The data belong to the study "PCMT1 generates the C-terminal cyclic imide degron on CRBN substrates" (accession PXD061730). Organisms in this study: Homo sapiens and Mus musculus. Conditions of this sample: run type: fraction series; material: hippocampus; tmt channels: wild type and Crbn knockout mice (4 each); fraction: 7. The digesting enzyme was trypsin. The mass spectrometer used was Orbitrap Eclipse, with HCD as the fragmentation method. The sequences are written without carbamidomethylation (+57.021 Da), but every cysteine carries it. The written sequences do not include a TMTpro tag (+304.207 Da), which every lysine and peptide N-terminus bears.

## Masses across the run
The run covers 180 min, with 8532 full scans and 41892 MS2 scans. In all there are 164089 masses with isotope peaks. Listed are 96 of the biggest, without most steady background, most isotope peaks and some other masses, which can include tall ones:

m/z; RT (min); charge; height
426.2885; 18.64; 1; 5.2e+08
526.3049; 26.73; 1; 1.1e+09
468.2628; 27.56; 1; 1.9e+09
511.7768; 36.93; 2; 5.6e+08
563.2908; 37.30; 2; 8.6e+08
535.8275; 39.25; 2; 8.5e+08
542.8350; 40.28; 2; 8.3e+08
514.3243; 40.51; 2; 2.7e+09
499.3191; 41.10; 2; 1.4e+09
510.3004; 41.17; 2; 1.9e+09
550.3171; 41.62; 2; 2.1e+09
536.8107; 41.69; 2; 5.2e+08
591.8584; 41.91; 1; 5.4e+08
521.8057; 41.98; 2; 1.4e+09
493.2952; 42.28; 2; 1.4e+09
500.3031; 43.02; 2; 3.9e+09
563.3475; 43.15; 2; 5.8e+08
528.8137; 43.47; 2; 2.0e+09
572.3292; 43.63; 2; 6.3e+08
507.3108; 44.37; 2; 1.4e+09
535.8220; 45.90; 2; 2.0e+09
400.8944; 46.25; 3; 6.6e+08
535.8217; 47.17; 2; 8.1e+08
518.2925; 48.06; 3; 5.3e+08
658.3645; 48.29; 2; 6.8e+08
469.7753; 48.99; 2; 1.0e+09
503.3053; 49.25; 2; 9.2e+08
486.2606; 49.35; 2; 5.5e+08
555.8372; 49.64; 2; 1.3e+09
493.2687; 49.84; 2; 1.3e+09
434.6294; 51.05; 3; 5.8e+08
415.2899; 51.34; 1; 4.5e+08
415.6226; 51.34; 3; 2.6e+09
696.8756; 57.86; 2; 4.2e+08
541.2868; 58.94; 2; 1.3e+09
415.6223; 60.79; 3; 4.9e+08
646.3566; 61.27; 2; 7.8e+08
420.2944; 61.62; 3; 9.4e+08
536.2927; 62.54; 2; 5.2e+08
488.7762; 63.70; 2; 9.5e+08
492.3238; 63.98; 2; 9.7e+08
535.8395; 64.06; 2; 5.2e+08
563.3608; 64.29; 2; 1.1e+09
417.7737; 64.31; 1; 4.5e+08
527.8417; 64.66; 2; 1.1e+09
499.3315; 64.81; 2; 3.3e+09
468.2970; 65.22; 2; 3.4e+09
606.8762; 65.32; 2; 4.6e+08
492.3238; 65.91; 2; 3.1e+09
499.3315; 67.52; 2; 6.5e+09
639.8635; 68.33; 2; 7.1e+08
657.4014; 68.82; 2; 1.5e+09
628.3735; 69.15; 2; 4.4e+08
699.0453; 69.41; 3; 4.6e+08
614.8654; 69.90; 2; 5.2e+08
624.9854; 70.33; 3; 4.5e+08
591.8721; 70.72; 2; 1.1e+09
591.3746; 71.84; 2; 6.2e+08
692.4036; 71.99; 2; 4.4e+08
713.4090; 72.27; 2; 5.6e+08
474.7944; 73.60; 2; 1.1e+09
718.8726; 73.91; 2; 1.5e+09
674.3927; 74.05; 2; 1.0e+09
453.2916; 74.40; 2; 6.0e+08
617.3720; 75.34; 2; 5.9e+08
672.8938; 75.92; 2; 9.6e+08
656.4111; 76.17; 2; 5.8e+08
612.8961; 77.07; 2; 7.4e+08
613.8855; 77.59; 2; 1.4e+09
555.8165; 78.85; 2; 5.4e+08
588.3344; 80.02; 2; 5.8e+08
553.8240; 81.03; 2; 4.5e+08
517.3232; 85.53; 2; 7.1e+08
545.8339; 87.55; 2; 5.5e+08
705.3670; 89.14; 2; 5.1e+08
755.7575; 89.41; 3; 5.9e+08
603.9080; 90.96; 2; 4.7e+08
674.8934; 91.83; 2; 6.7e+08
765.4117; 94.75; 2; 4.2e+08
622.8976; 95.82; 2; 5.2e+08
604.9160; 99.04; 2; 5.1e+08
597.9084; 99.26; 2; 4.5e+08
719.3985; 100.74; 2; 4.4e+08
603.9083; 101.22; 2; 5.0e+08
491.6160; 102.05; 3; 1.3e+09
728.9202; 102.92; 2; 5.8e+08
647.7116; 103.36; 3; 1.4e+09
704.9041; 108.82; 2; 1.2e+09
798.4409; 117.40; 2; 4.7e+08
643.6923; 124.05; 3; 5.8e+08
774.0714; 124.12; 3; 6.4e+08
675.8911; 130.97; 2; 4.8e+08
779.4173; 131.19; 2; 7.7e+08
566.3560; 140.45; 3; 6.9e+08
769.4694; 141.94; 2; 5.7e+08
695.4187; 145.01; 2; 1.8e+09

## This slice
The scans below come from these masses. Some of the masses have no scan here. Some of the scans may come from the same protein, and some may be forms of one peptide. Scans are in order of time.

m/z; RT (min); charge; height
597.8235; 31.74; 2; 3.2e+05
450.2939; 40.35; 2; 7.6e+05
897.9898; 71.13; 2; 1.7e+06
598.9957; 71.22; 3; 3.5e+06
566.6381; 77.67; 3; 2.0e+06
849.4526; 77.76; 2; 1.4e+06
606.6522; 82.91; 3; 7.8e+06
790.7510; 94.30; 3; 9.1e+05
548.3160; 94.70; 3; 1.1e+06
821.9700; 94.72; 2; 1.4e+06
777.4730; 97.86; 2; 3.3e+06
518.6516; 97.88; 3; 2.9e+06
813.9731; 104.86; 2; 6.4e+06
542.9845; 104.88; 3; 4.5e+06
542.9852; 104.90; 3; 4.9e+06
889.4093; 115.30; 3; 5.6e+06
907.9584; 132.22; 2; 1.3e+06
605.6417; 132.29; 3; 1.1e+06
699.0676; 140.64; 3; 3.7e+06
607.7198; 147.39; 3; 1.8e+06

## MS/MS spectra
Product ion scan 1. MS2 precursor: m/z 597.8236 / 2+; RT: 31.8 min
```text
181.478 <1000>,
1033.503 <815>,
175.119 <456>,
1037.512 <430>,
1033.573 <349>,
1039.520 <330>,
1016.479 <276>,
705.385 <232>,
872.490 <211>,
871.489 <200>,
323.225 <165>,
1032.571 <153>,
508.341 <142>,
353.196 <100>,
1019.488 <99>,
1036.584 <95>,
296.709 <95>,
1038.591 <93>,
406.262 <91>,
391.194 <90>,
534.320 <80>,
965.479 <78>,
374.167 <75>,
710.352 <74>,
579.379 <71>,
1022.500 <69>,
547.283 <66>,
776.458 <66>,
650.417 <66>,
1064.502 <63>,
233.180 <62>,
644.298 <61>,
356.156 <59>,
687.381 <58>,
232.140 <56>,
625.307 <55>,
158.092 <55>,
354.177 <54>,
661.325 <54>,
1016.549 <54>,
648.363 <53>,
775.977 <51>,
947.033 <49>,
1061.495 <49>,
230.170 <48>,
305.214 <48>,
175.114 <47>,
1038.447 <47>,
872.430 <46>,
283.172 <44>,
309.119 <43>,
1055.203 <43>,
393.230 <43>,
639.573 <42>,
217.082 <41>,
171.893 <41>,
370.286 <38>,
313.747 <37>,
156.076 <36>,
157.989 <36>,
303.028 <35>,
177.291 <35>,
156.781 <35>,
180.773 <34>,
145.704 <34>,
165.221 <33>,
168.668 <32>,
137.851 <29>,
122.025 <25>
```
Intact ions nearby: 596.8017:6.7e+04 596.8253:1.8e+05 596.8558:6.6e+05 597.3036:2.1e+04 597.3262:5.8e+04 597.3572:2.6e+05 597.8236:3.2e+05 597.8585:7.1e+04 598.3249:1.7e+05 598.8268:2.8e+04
Possible sequences:
1. TQNGVSER: 0.98
Source protein: Disabled homolog 2 (Dab2, P98078)
Peak annotations: 175.119 -> y1 | 391.194 -> y3 | 547.283 -> y5 | 661.325 -> y6 | 406.262 -> b1 | 534.320 -> b2 | 648.363 -> b3 | 705.385 -> b4 | 158.092 -> y1-NH3 | 374.167 -> y3-NH3 | 644.298 -> y6-NH3 | 687.381 -> b4-H2O | 305.214 -> intact tag

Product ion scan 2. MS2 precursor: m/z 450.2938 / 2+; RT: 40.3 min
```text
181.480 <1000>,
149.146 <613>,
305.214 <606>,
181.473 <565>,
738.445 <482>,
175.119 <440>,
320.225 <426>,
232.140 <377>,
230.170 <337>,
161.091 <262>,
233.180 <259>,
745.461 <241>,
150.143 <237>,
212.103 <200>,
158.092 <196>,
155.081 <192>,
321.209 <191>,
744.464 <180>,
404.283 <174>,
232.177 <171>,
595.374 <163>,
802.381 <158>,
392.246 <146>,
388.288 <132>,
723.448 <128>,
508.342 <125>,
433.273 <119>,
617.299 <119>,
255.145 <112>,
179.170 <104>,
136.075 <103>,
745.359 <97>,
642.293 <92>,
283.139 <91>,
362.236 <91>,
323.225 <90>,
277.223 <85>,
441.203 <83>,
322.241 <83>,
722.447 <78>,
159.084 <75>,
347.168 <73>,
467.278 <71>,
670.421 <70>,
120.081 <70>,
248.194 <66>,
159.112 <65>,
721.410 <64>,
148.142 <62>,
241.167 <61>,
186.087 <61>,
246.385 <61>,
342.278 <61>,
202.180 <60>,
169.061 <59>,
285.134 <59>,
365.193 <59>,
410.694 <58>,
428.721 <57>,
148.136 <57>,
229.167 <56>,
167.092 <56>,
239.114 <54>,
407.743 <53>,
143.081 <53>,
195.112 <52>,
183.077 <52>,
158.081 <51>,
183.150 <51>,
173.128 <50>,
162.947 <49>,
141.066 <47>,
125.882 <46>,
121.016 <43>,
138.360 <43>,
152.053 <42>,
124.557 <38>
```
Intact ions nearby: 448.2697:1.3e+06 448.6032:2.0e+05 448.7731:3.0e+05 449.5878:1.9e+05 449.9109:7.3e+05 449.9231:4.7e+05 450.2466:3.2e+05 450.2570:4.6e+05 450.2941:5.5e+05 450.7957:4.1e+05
Possible sequences: no peptide assigned

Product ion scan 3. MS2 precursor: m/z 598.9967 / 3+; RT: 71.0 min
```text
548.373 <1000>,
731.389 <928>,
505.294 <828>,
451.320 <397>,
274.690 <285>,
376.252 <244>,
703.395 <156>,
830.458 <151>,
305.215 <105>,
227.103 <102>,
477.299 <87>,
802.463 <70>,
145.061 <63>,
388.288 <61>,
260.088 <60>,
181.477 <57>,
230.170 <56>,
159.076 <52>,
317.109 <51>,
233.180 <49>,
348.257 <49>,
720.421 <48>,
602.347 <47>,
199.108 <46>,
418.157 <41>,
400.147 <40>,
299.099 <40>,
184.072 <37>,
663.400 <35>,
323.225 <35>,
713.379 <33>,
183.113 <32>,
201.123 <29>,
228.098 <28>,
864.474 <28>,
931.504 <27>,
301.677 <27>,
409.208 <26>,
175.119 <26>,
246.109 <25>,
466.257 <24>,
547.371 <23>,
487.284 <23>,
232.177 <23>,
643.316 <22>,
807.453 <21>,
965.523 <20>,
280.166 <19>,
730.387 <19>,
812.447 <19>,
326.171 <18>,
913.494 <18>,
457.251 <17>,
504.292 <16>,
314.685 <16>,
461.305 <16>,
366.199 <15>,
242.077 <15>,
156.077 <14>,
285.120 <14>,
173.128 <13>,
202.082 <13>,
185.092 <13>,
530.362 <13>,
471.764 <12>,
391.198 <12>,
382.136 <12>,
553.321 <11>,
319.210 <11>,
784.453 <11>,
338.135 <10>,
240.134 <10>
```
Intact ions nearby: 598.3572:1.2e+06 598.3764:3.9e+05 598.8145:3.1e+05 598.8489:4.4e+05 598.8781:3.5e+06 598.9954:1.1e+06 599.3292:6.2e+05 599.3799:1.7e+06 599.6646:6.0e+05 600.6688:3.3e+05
Possible sequences:
1. AEPEVTGSGDPK: 0.99
Source protein: SH2 domain-containing adapter protein D (Shd, O88834)
Peak annotations: 451.320 -> y1 | 548.373 -> y2 | 274.690 -> y2^2 | 663.400 -> y3 | 720.421 -> y4 | 807.453 -> y5 | 864.474 -> y6 | 965.523 -> y7 | 376.252 -> b1 | 505.294 -> b2 | 602.347 -> b3 | 731.389 -> b4 | 830.458 -> b5 | 931.504 -> b6 | 530.362 -> y2-H2O | 703.395 -> y4-NH3 | 487.284 -> b2-H2O | 713.379 -> b4-H2O | 812.447 -> b5-H2O | 913.494 -> b6-H2O | 348.257 -> a1 | 477.299 -> a2 | 802.463 -> a5 | 145.061 -> internal GS | 159.076 -> internal TG | 173.128 -> internal VT-CO | 183.113 -> internal VT-H2O | 184.072 -> internal GSG-H2O | 199.108 -> internal EP-CO | 201.123 -> internal VT | 202.082 -> internal GSG | 227.103 -> internal EP | 228.098 -> internal TGS-H2O | 242.077 -> internal SGD-H2O | 246.109 -> internal TGS | 260.088 -> internal SGD | 317.109 -> internal GSGD | 326.171 -> internal PEV | 305.215 -> intact tag

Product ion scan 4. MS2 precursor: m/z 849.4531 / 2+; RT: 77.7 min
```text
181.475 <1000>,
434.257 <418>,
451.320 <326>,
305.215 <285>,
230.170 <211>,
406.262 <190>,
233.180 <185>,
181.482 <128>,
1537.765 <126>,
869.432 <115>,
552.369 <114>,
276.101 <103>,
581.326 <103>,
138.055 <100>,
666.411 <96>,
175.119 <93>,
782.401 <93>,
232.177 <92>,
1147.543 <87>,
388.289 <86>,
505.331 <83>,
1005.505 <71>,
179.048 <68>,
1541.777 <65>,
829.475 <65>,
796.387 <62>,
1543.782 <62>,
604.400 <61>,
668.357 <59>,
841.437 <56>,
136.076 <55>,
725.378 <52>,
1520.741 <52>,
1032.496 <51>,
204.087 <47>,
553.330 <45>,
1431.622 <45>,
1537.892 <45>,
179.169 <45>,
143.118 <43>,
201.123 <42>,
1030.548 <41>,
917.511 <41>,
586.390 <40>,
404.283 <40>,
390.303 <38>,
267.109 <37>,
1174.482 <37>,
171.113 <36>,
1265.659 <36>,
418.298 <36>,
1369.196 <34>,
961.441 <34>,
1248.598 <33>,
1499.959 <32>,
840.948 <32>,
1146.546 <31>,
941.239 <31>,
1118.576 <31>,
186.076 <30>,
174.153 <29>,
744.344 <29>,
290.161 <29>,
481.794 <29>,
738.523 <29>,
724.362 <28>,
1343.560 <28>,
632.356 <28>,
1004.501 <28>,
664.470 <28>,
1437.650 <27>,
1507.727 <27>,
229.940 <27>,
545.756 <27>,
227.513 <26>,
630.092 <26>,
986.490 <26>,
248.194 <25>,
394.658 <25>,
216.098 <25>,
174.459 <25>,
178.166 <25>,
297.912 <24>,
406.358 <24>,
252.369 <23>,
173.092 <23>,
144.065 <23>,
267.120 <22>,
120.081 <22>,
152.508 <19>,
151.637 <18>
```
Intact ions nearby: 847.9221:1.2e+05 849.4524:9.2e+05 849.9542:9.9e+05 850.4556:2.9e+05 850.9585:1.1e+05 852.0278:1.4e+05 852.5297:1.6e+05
Possible sequences:
1. EFSGGSYNTK: 0.99
Source protein: Serine/threonine-protein kinase MRCK alpha (Cdc42bpa, Q3UU96)
Peak annotations: 451.320 -> y1 | 552.369 -> y2 | 666.411 -> y3 | 829.475 -> y4 | 1030.548 -> y7 | 434.257 -> b1 | 581.326 -> b2 | 668.357 -> b3 | 725.378 -> b4 | 782.401 -> b5 | 869.432 -> b6 | 1032.496 -> b7 | 1146.546 -> b8 | 406.262 -> a1 | 553.330 -> a2 | 841.437 -> a6 | 1004.501 -> a7 | 840.948 -> precursor-NH3^2 | 120.081 -> Imm-F | 136.076 -> Imm-Y | 305.215 -> intact tag

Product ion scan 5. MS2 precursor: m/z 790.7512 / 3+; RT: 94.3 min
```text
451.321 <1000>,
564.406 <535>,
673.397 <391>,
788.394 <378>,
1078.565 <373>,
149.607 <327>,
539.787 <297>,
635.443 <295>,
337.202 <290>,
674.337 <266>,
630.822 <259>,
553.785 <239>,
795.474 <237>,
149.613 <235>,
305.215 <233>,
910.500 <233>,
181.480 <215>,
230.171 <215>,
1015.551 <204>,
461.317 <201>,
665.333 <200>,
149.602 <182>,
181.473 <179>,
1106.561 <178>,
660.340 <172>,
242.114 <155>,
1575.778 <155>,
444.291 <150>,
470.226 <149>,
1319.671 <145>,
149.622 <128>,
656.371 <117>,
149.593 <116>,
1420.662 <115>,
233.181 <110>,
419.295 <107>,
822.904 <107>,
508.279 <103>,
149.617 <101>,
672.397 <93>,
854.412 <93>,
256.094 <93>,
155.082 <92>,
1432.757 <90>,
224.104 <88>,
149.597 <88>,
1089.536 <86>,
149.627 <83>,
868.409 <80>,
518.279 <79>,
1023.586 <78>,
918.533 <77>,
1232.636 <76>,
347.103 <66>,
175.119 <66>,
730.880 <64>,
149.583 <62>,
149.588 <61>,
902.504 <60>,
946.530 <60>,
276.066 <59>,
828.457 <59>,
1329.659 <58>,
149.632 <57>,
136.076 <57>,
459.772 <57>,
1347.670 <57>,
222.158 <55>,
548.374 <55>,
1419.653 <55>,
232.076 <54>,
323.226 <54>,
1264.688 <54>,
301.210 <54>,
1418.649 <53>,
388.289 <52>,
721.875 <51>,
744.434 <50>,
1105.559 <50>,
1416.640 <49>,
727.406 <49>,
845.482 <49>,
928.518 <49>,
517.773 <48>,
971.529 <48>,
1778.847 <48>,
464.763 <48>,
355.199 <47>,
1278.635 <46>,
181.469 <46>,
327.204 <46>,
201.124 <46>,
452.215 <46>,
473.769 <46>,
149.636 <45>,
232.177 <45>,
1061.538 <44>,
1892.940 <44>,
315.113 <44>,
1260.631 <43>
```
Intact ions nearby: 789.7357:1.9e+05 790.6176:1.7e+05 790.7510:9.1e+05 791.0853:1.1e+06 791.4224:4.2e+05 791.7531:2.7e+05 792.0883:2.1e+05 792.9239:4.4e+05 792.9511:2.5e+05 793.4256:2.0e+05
Possible sequences:
1. RPDATTCPGSLDCALK: 0.99
Source protein: Neural proliferation differentiation and control protein 1 (Npdc1, Q64322)
Peak annotations: 451.321 -> y1 | 564.406 -> y2 | 635.443 -> y3 | 795.474 -> y4 | 910.500 -> y5 | 1023.586 -> y6 | 1264.688 -> y9 | 461.317 -> b1 | 673.397 -> b3 | 337.202 -> b3^2 | 744.434 -> b4 | 845.482 -> b5 | 946.530 -> b6 | 473.769 -> b6^2 | 1106.561 -> b7 | 553.785 -> b7^2 | 1260.631 -> b9 | 630.822 -> b9^2 | 1347.670 -> b10 | 674.337 -> b10^2 | 730.880 -> b11^2 | 1575.778 -> b12 | 788.394 -> b12^2 | 868.409 -> b13^2 | 656.371 -> b3-NH3 | 727.406 -> b4-NH3 | 828.457 -> b5-NH3 | 928.518 -> b6-H2O | 464.763 -> b6-H2O^2 | 1089.536 -> b7-NH3 | 1329.659 -> b10-H2O | 665.333 -> b10-H2O^2 | 721.875 -> b11-H2O^2 | 918.533 -> a6 | 1078.565 -> a7 | 1232.636 -> a9 | 1319.671 -> a10 | 155.082 -> internal PG | 201.124 -> internal SL | 224.104 -> internal PGS-H2O | 232.076 -> internal CA | 242.114 -> internal PGS | 276.066 -> internal DC | 315.113 -> internal CPG | 347.103 -> internal DCA | 355.199 -> internal PGSL | 470.226 -> internal PGSLD | 305.215 -> intact tag

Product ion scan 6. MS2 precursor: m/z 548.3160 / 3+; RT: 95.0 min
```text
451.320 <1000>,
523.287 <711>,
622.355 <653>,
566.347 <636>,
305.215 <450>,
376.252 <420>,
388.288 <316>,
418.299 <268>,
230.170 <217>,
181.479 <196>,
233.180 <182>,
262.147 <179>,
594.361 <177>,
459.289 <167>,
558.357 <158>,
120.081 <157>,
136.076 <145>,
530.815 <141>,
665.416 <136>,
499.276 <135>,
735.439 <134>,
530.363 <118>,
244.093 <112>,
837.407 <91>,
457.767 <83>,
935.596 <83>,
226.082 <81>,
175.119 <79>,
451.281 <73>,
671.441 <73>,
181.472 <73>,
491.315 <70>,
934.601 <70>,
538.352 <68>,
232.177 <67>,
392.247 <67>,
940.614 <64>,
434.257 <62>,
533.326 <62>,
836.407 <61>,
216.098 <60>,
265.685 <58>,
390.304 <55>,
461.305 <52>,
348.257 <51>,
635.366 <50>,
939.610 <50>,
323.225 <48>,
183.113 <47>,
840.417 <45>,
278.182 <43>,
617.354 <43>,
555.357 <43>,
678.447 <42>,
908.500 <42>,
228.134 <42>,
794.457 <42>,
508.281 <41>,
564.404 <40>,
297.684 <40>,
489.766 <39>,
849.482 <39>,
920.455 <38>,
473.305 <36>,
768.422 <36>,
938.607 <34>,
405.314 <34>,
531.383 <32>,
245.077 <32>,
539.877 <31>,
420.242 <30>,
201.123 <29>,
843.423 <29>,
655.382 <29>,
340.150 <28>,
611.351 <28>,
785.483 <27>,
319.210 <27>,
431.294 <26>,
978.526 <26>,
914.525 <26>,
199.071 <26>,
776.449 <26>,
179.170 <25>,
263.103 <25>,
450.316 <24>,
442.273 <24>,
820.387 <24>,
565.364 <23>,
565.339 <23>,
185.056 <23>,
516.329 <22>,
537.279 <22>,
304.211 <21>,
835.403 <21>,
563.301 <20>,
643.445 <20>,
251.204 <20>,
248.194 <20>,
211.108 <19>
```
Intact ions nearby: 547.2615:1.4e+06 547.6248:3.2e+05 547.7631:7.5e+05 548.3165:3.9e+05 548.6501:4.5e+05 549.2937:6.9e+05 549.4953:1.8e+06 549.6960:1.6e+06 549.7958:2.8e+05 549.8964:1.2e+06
Possible sequences:
1. AM(+15.99)VLNEVDK: 0.99
Source protein: Oxysterol-binding protein-related protein 1 (Osbpl1a, Q91XL9)
Peak annotations: 451.320 -> y1 | 566.347 -> y2 | 665.416 -> y3 | 794.457 -> y4 | 908.500 -> y5 | 376.252 -> b1 | 523.287 -> b2 | 622.355 -> b3 | 735.439 -> b4 | 849.482 -> b5 | 978.526 -> b6 | 776.449 -> y4-H2O | 459.289 -> b2-CH4SO | 558.357 -> b3-CH4SO | 671.441 -> b4-CH4SO | 785.483 -> b5-CH4SO | 914.525 -> b6-CH4SO | 348.257 -> a1 | 594.361 -> a3 | 216.098 -> internal NE-CO | 226.082 -> internal NE-H2O | 228.134 -> internal LN | 244.093 -> internal NE | 305.215 -> intact tag

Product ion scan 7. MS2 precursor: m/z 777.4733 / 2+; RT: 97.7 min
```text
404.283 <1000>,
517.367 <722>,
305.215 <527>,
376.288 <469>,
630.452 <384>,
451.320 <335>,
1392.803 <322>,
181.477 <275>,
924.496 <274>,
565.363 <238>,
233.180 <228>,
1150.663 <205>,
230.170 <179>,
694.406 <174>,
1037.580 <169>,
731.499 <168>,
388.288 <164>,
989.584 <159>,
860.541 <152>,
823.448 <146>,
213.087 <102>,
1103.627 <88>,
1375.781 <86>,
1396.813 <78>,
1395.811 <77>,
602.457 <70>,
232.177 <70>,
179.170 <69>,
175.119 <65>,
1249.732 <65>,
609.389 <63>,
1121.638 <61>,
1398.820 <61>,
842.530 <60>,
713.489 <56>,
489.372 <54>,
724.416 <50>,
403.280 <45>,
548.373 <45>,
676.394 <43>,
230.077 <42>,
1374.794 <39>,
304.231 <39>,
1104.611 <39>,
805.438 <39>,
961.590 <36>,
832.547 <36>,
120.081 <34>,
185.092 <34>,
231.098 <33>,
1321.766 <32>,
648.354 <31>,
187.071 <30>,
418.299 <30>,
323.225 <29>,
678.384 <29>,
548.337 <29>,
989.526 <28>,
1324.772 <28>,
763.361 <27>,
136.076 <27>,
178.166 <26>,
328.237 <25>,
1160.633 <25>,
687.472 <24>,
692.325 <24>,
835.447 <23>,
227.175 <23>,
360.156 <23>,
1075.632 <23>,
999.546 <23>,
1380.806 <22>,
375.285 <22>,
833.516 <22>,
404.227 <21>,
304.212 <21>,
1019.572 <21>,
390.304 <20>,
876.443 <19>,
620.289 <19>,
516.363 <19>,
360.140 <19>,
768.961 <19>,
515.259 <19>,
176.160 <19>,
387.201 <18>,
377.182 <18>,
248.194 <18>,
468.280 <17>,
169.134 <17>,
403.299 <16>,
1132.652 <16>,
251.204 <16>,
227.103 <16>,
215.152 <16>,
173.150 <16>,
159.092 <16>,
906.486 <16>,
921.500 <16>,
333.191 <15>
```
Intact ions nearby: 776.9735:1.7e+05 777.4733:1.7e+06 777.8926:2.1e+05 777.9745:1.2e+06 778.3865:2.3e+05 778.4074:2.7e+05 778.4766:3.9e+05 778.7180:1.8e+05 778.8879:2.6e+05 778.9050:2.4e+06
Possible sequences:
1. VLLTEENK: 0.99
Source protein: Serine/threonine-protein kinase MRCK alpha (Cdc42bpa, Q3UU96)
Peak annotations: 451.320 -> y1 | 565.363 -> y2 | 694.406 -> y3 | 823.448 -> y4 | 924.496 -> y5 | 1037.580 -> y6 | 1150.663 -> y7 | 404.283 -> b1 | 517.367 -> b2 | 630.452 -> b3 | 731.499 -> b4 | 860.541 -> b5 | 989.584 -> b6 | 1103.627 -> b7 | 548.337 -> y2-NH3 | 676.394 -> y3-H2O | 805.438 -> y4-H2O | 906.486 -> y5-H2O | 1019.572 -> y6-H2O | 1132.652 -> y7-H2O | 713.489 -> b4-H2O | 842.530 -> b5-H2O | 376.288 -> a1 | 489.372 -> a2 | 602.457 -> a3 | 832.547 -> a5 | 961.590 -> a6 | 1075.632 -> a7 | 768.961 -> precursor-NH3^2 | 213.087 -> internal TE-H2O | 227.175 -> internal LL | 231.098 -> internal TE | 360.140 -> internal TEE | 305.215 -> intact tag

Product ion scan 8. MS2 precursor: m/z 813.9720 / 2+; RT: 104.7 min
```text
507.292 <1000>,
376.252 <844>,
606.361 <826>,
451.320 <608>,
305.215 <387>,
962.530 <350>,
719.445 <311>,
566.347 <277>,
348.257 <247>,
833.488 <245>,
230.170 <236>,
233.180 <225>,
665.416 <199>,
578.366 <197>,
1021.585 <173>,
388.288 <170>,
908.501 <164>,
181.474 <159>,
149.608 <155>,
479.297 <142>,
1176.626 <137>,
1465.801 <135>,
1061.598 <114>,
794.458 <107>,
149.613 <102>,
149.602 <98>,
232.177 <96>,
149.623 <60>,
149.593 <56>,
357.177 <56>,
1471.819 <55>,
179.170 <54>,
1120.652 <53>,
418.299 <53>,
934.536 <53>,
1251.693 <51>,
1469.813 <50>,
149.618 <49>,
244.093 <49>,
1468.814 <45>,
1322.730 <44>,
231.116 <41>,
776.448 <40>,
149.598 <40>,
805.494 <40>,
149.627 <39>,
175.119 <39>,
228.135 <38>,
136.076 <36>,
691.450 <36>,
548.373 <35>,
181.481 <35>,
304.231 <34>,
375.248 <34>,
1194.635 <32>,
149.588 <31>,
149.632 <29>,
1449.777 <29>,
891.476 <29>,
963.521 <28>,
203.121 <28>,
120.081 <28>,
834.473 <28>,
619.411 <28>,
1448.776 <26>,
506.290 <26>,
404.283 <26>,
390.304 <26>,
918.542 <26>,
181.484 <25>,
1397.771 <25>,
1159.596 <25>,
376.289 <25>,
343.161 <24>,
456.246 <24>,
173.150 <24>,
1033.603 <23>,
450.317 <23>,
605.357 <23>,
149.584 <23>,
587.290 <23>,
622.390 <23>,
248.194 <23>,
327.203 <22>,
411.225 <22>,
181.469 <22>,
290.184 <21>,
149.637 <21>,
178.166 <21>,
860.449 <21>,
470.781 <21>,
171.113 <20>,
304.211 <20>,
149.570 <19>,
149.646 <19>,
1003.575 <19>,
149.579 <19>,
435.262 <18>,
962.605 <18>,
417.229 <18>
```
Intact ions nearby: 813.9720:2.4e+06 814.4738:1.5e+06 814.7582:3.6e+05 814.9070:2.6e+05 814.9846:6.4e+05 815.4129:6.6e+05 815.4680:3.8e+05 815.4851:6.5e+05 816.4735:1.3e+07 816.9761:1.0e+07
Relative to scan 6, the neutral mass is about 16.00 Da lighter. The peaks in common include that scan's b1, y1, y2, y3, y4 and y5. Shifted by that mass: that scan's b2 to 507.292, b3 to 606.361, b4 to 719.445, b5 to 833.488, b6 to 962.530.
Possible sequences:
1. AMVLNEVDK: 0.99
Source protein: Oxysterol-binding protein-related protein 1 (Osbpl1a, Q91XL9)
Peak annotations: 451.320 -> y1 | 566.347 -> y2 | 665.416 -> y3 | 794.458 -> y4 | 908.501 -> y5 | 1021.585 -> y6 | 1120.652 -> y7 | 1251.693 -> y8 | 376.252 -> b1 | 507.292 -> b2 | 606.361 -> b3 | 719.445 -> b4 | 833.488 -> b5 | 962.530 -> b6 | 1061.598 -> b7 | 1176.626 -> b8 | 776.448 -> y4-H2O | 891.476 -> y5-NH3 | 1003.575 -> y6-H2O | 1159.596 -> b8-NH3 | 348.257 -> a1 | 479.297 -> a2 | 578.366 -> a3 | 691.450 -> a4 | 805.494 -> a5 | 934.536 -> a6 | 1033.603 -> a7 | 203.121 -> internal MV-CO | 228.135 -> internal LN | 231.116 -> internal MV | 244.093 -> internal NE | 327.203 -> internal VLN | 343.161 -> internal NEV | 357.177 -> internal LNE | 456.246 -> internal VLNE | 305.215 -> intact tag

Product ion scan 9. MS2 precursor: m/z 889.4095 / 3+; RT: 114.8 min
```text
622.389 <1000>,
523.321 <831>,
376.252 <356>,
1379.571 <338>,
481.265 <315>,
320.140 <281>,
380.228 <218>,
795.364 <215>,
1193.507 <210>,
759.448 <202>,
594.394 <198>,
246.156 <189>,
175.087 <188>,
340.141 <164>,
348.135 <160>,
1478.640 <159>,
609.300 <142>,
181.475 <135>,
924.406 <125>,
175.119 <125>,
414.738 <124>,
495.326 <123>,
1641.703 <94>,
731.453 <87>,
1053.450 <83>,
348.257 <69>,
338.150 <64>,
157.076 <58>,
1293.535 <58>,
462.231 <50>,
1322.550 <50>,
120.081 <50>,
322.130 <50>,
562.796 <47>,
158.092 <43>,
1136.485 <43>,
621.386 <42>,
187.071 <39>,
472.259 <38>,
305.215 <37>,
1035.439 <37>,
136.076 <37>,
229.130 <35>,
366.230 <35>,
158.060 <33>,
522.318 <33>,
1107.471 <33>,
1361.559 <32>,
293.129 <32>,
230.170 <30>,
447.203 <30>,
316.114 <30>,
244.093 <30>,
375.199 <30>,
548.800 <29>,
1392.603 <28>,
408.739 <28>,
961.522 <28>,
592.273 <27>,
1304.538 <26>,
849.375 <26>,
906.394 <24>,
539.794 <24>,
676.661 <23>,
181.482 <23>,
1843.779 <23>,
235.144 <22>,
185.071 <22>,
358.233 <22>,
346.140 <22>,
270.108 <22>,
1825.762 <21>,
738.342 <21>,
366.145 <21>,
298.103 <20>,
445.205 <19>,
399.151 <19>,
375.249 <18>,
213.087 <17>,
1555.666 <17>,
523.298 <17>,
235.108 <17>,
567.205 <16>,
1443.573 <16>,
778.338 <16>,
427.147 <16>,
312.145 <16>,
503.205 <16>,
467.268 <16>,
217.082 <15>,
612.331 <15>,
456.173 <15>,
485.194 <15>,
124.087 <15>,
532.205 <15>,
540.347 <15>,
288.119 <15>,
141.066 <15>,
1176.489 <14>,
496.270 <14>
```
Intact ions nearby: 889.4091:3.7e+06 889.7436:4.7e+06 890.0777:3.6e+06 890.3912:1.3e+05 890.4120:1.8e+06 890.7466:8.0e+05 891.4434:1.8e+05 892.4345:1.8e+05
Possible sequences: unidentified

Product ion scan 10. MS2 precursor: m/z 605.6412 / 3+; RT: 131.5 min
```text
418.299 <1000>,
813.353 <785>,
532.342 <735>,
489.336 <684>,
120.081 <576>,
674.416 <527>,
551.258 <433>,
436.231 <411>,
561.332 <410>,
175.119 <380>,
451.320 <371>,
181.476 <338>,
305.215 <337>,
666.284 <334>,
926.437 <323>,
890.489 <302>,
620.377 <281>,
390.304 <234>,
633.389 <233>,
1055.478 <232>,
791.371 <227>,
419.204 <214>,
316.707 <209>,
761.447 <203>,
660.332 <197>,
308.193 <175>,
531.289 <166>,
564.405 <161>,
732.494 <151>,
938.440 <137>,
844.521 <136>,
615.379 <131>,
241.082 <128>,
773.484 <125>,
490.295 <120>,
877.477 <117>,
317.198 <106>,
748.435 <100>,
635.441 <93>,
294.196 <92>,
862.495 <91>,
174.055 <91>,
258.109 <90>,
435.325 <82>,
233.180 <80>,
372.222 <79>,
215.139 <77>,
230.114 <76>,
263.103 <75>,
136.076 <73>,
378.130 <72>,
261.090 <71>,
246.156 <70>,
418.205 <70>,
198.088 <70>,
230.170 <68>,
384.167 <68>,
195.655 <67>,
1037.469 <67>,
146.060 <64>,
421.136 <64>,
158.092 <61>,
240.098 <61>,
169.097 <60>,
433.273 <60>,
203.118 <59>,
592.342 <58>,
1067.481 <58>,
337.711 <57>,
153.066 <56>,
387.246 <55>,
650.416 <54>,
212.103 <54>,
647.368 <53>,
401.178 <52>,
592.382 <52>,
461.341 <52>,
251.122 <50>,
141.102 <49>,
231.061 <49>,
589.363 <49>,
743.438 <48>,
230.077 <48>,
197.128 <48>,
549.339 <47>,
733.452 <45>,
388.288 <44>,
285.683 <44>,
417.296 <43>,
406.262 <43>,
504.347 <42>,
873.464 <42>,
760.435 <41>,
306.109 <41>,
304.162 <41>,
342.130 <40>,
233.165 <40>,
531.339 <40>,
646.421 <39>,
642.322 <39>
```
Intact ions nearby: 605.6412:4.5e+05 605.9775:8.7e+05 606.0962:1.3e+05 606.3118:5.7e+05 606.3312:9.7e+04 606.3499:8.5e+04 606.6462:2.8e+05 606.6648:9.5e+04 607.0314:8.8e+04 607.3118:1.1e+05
Possible sequences:
1. LAMQEFMEINER: 0.99
Source protein: Serine/threonine-protein kinase MRCK alpha (Cdc42bpa, Q3UU96)
Peak annotations: 175.119 -> y1 | 304.162 -> y2 | 418.205 -> y3 | 531.289 -> y4 | 660.332 -> y5 | 791.371 -> y6 | 938.440 -> y7 | 1067.481 -> y8 | 418.299 -> b1 | 489.336 -> b2 | 620.377 -> b3 | 748.435 -> b4 | 877.477 -> b5 | 158.092 -> y1-NH3 | 401.178 -> y3-NH3 | 642.322 -> y5-H2O | 390.304 -> a1 | 461.341 -> a2 | 592.382 -> a3 | 120.081 -> Imm-F | 305.215 -> intact tag

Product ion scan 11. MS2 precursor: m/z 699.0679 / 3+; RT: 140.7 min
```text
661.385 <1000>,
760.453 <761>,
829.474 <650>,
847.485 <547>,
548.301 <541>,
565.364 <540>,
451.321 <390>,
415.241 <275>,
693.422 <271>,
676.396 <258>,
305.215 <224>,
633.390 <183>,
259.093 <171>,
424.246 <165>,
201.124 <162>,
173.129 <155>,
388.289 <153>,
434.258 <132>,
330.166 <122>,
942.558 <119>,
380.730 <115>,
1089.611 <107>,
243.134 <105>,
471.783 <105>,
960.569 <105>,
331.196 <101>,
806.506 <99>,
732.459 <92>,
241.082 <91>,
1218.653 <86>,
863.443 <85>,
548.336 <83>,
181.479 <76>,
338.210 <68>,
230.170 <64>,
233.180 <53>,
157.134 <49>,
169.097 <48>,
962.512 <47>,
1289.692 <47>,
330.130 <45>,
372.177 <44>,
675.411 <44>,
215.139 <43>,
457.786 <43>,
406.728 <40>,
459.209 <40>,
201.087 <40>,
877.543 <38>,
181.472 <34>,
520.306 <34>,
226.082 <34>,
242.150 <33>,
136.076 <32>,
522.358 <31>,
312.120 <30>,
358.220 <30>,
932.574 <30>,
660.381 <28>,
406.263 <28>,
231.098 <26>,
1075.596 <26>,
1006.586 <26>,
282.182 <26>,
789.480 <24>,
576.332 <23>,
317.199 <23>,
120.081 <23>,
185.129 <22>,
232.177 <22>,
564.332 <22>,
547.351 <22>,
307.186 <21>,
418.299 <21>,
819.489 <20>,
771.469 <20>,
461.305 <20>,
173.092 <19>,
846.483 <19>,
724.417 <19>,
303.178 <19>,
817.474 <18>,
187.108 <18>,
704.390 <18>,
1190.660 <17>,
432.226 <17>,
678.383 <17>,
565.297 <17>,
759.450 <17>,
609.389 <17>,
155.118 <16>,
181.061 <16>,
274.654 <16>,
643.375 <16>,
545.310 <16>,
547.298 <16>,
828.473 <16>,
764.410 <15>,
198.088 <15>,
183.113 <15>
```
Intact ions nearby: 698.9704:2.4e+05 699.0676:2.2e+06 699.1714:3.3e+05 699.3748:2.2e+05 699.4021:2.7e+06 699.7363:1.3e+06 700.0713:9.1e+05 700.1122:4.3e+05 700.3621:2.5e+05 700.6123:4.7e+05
Possible sequences:
1. ENLVSLEEALQNK: 0.99
Source protein: RB1-inducible coiled-coil protein 1 (Rb1cc1, Q9ESK9)
Peak annotations: 451.321 -> y1 | 565.364 -> y2 | 693.422 -> y3 | 806.506 -> y4 | 877.543 -> y5 | 1006.586 -> y6 | 434.258 -> b1 | 548.301 -> b2 | 661.385 -> b3 | 760.453 -> b4 | 847.485 -> b5 | 960.569 -> b6 | 1089.611 -> b7 | 1218.653 -> b8 | 1289.692 -> b9 | 547.351 -> y2-H2O | 548.336 -> y2-NH3 | 675.411 -> y3-H2O | 676.396 -> y3-NH3 | 789.480 -> y4-NH3 | 643.375 -> b3-H2O | 829.474 -> b5-H2O | 942.558 -> b6-H2O | 406.263 -> a1 | 520.306 -> a2 | 633.390 -> a3 | 732.459 -> a4 | 819.489 -> a5 | 932.574 -> a6 | 1190.660 -> a8 | 157.134 -> internal AL-CO | 169.097 -> internal VS-H2O | 173.092 -> internal EA-CO | 173.129 -> internal SL-CO | 183.113 -> internal SL-H2O | 185.129 -> internal AL | 187.108 -> internal VS | 201.087 -> internal EA | 201.124 -> internal SL | 215.139 -> internal LE-CO | 231.098 -> internal EE-CO | 241.082 -> internal EE-H2O | 242.150 -> internal LQ | 243.134 -> internal LE | 259.093 -> internal EE | 312.120 -> internal EEA-H2O | 330.130 -> internal EEA | 330.166 -> internal SLE | 372.177 -> internal LEE | 459.209 -> internal SLEE | 305.215 -> intact tag

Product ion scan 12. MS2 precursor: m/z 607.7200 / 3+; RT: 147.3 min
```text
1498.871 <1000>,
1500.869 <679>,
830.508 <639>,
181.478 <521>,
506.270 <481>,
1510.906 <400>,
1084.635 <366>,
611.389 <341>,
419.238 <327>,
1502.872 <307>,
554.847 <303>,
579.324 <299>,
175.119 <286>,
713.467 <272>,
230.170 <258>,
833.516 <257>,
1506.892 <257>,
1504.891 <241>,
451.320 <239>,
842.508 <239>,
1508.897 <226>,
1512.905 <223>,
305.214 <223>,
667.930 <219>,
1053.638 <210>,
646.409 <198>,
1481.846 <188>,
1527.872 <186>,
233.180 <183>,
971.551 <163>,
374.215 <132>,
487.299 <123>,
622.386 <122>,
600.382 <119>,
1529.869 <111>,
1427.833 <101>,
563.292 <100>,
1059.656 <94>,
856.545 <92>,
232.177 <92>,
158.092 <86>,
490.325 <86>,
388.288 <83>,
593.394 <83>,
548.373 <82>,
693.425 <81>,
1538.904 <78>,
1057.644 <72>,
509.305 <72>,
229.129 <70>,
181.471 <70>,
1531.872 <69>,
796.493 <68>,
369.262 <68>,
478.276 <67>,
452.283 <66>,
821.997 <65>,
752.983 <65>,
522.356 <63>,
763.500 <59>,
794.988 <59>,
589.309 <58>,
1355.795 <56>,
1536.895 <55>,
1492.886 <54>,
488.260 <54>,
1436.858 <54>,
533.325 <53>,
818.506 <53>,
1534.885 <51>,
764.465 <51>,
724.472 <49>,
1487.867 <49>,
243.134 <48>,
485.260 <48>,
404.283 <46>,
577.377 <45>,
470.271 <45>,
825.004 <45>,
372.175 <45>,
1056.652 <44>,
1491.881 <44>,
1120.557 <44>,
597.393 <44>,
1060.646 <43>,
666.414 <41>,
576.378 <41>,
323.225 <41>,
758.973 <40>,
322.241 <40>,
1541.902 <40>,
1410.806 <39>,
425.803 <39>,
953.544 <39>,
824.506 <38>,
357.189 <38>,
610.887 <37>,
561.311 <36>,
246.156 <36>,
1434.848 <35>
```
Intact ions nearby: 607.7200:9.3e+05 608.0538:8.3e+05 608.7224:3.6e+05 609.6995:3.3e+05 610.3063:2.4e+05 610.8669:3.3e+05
Possible sequences:
1. KLEELLLGAAR: 0.99
Source protein: Oxysterol-binding protein-related protein 1 (Osbpl1a, Q91XL9)
Peak annotations: 175.119 -> y1 | 246.156 -> y2 | 374.215 -> y4 | 487.299 -> y5 | 600.382 -> y6 | 713.467 -> y7 | 842.508 -> y8 | 971.551 -> y9 | 1084.635 -> y10 | 369.262 -> b1^2 | 425.803 -> b2^2 | 490.325 -> b3^2 | 554.847 -> b4^2 | 611.389 -> b5^2 | 667.930 -> b6^2 | 724.472 -> b7^2 | 752.983 -> b8^2 | 158.092 -> y1-NH3 | 229.129 -> y2-NH3 | 357.189 -> y4-NH3 | 470.271 -> y5-NH3 | 824.506 -> y8-H2O | 953.544 -> y9-H2O | 372.175 -> internal LEE | 485.260 -> internal LEEL | 305.214 -> intact tag

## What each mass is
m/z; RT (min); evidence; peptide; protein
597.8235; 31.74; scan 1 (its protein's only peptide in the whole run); TQNGVSER; Dab2 (rests on one peptide)
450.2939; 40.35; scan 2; not assigned; -
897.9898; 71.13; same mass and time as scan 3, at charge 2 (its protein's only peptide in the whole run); AEPEVTGSGDPK; Shd (rests on one peptide)
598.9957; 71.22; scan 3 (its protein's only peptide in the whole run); AEPEVTGSGDPK; Shd (rests on one peptide)
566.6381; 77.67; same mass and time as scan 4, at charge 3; EFSGGSYNTK; Cdc42bpa
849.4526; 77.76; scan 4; EFSGGSYNTK; Cdc42bpa
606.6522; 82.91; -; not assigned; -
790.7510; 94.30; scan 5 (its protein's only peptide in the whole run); RPDATTCPGSLDCALK; Npdc1 (rests on one peptide)
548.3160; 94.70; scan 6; AM(+15.99)VLNEVDK; Osbpl1a
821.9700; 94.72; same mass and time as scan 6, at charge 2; AM(+15.99)VLNEVDK; Osbpl1a
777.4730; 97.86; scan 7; VLLTEENK; Cdc42bpa
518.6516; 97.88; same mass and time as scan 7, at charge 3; VLLTEENK; Cdc42bpa
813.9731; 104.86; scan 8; AMVLNEVDK; Osbpl1a
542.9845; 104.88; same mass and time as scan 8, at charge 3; AMVLNEVDK; Osbpl1a
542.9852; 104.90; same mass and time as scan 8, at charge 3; AMVLNEVDK; Osbpl1a
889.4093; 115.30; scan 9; not assigned; -
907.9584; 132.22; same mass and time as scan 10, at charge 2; LAMQEFMEINER; Cdc42bpa
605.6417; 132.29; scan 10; LAMQEFMEINER; Cdc42bpa
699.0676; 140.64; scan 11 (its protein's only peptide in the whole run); ENLVSLEEALQNK; Rb1cc1 (rests on one peptide)
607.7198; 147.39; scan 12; KLEELLLGAAR; Osbpl1a

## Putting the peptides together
- Scans 4, 7 and 10: 3 peptides of Serine/threonine-protein kinase MRCK alpha (Cdc42bpa, Q3UU96). These scans cover residues 574-585, 770-777 and 1636-1645 of its 1719 residues.
- Scans 6, 8 and 12: 2 peptides of Oxysterol-binding protein-related protein 1 (Osbpl1a, Q91XL9). These scans cover residues 140-150 and 853-861 of its 950 residues.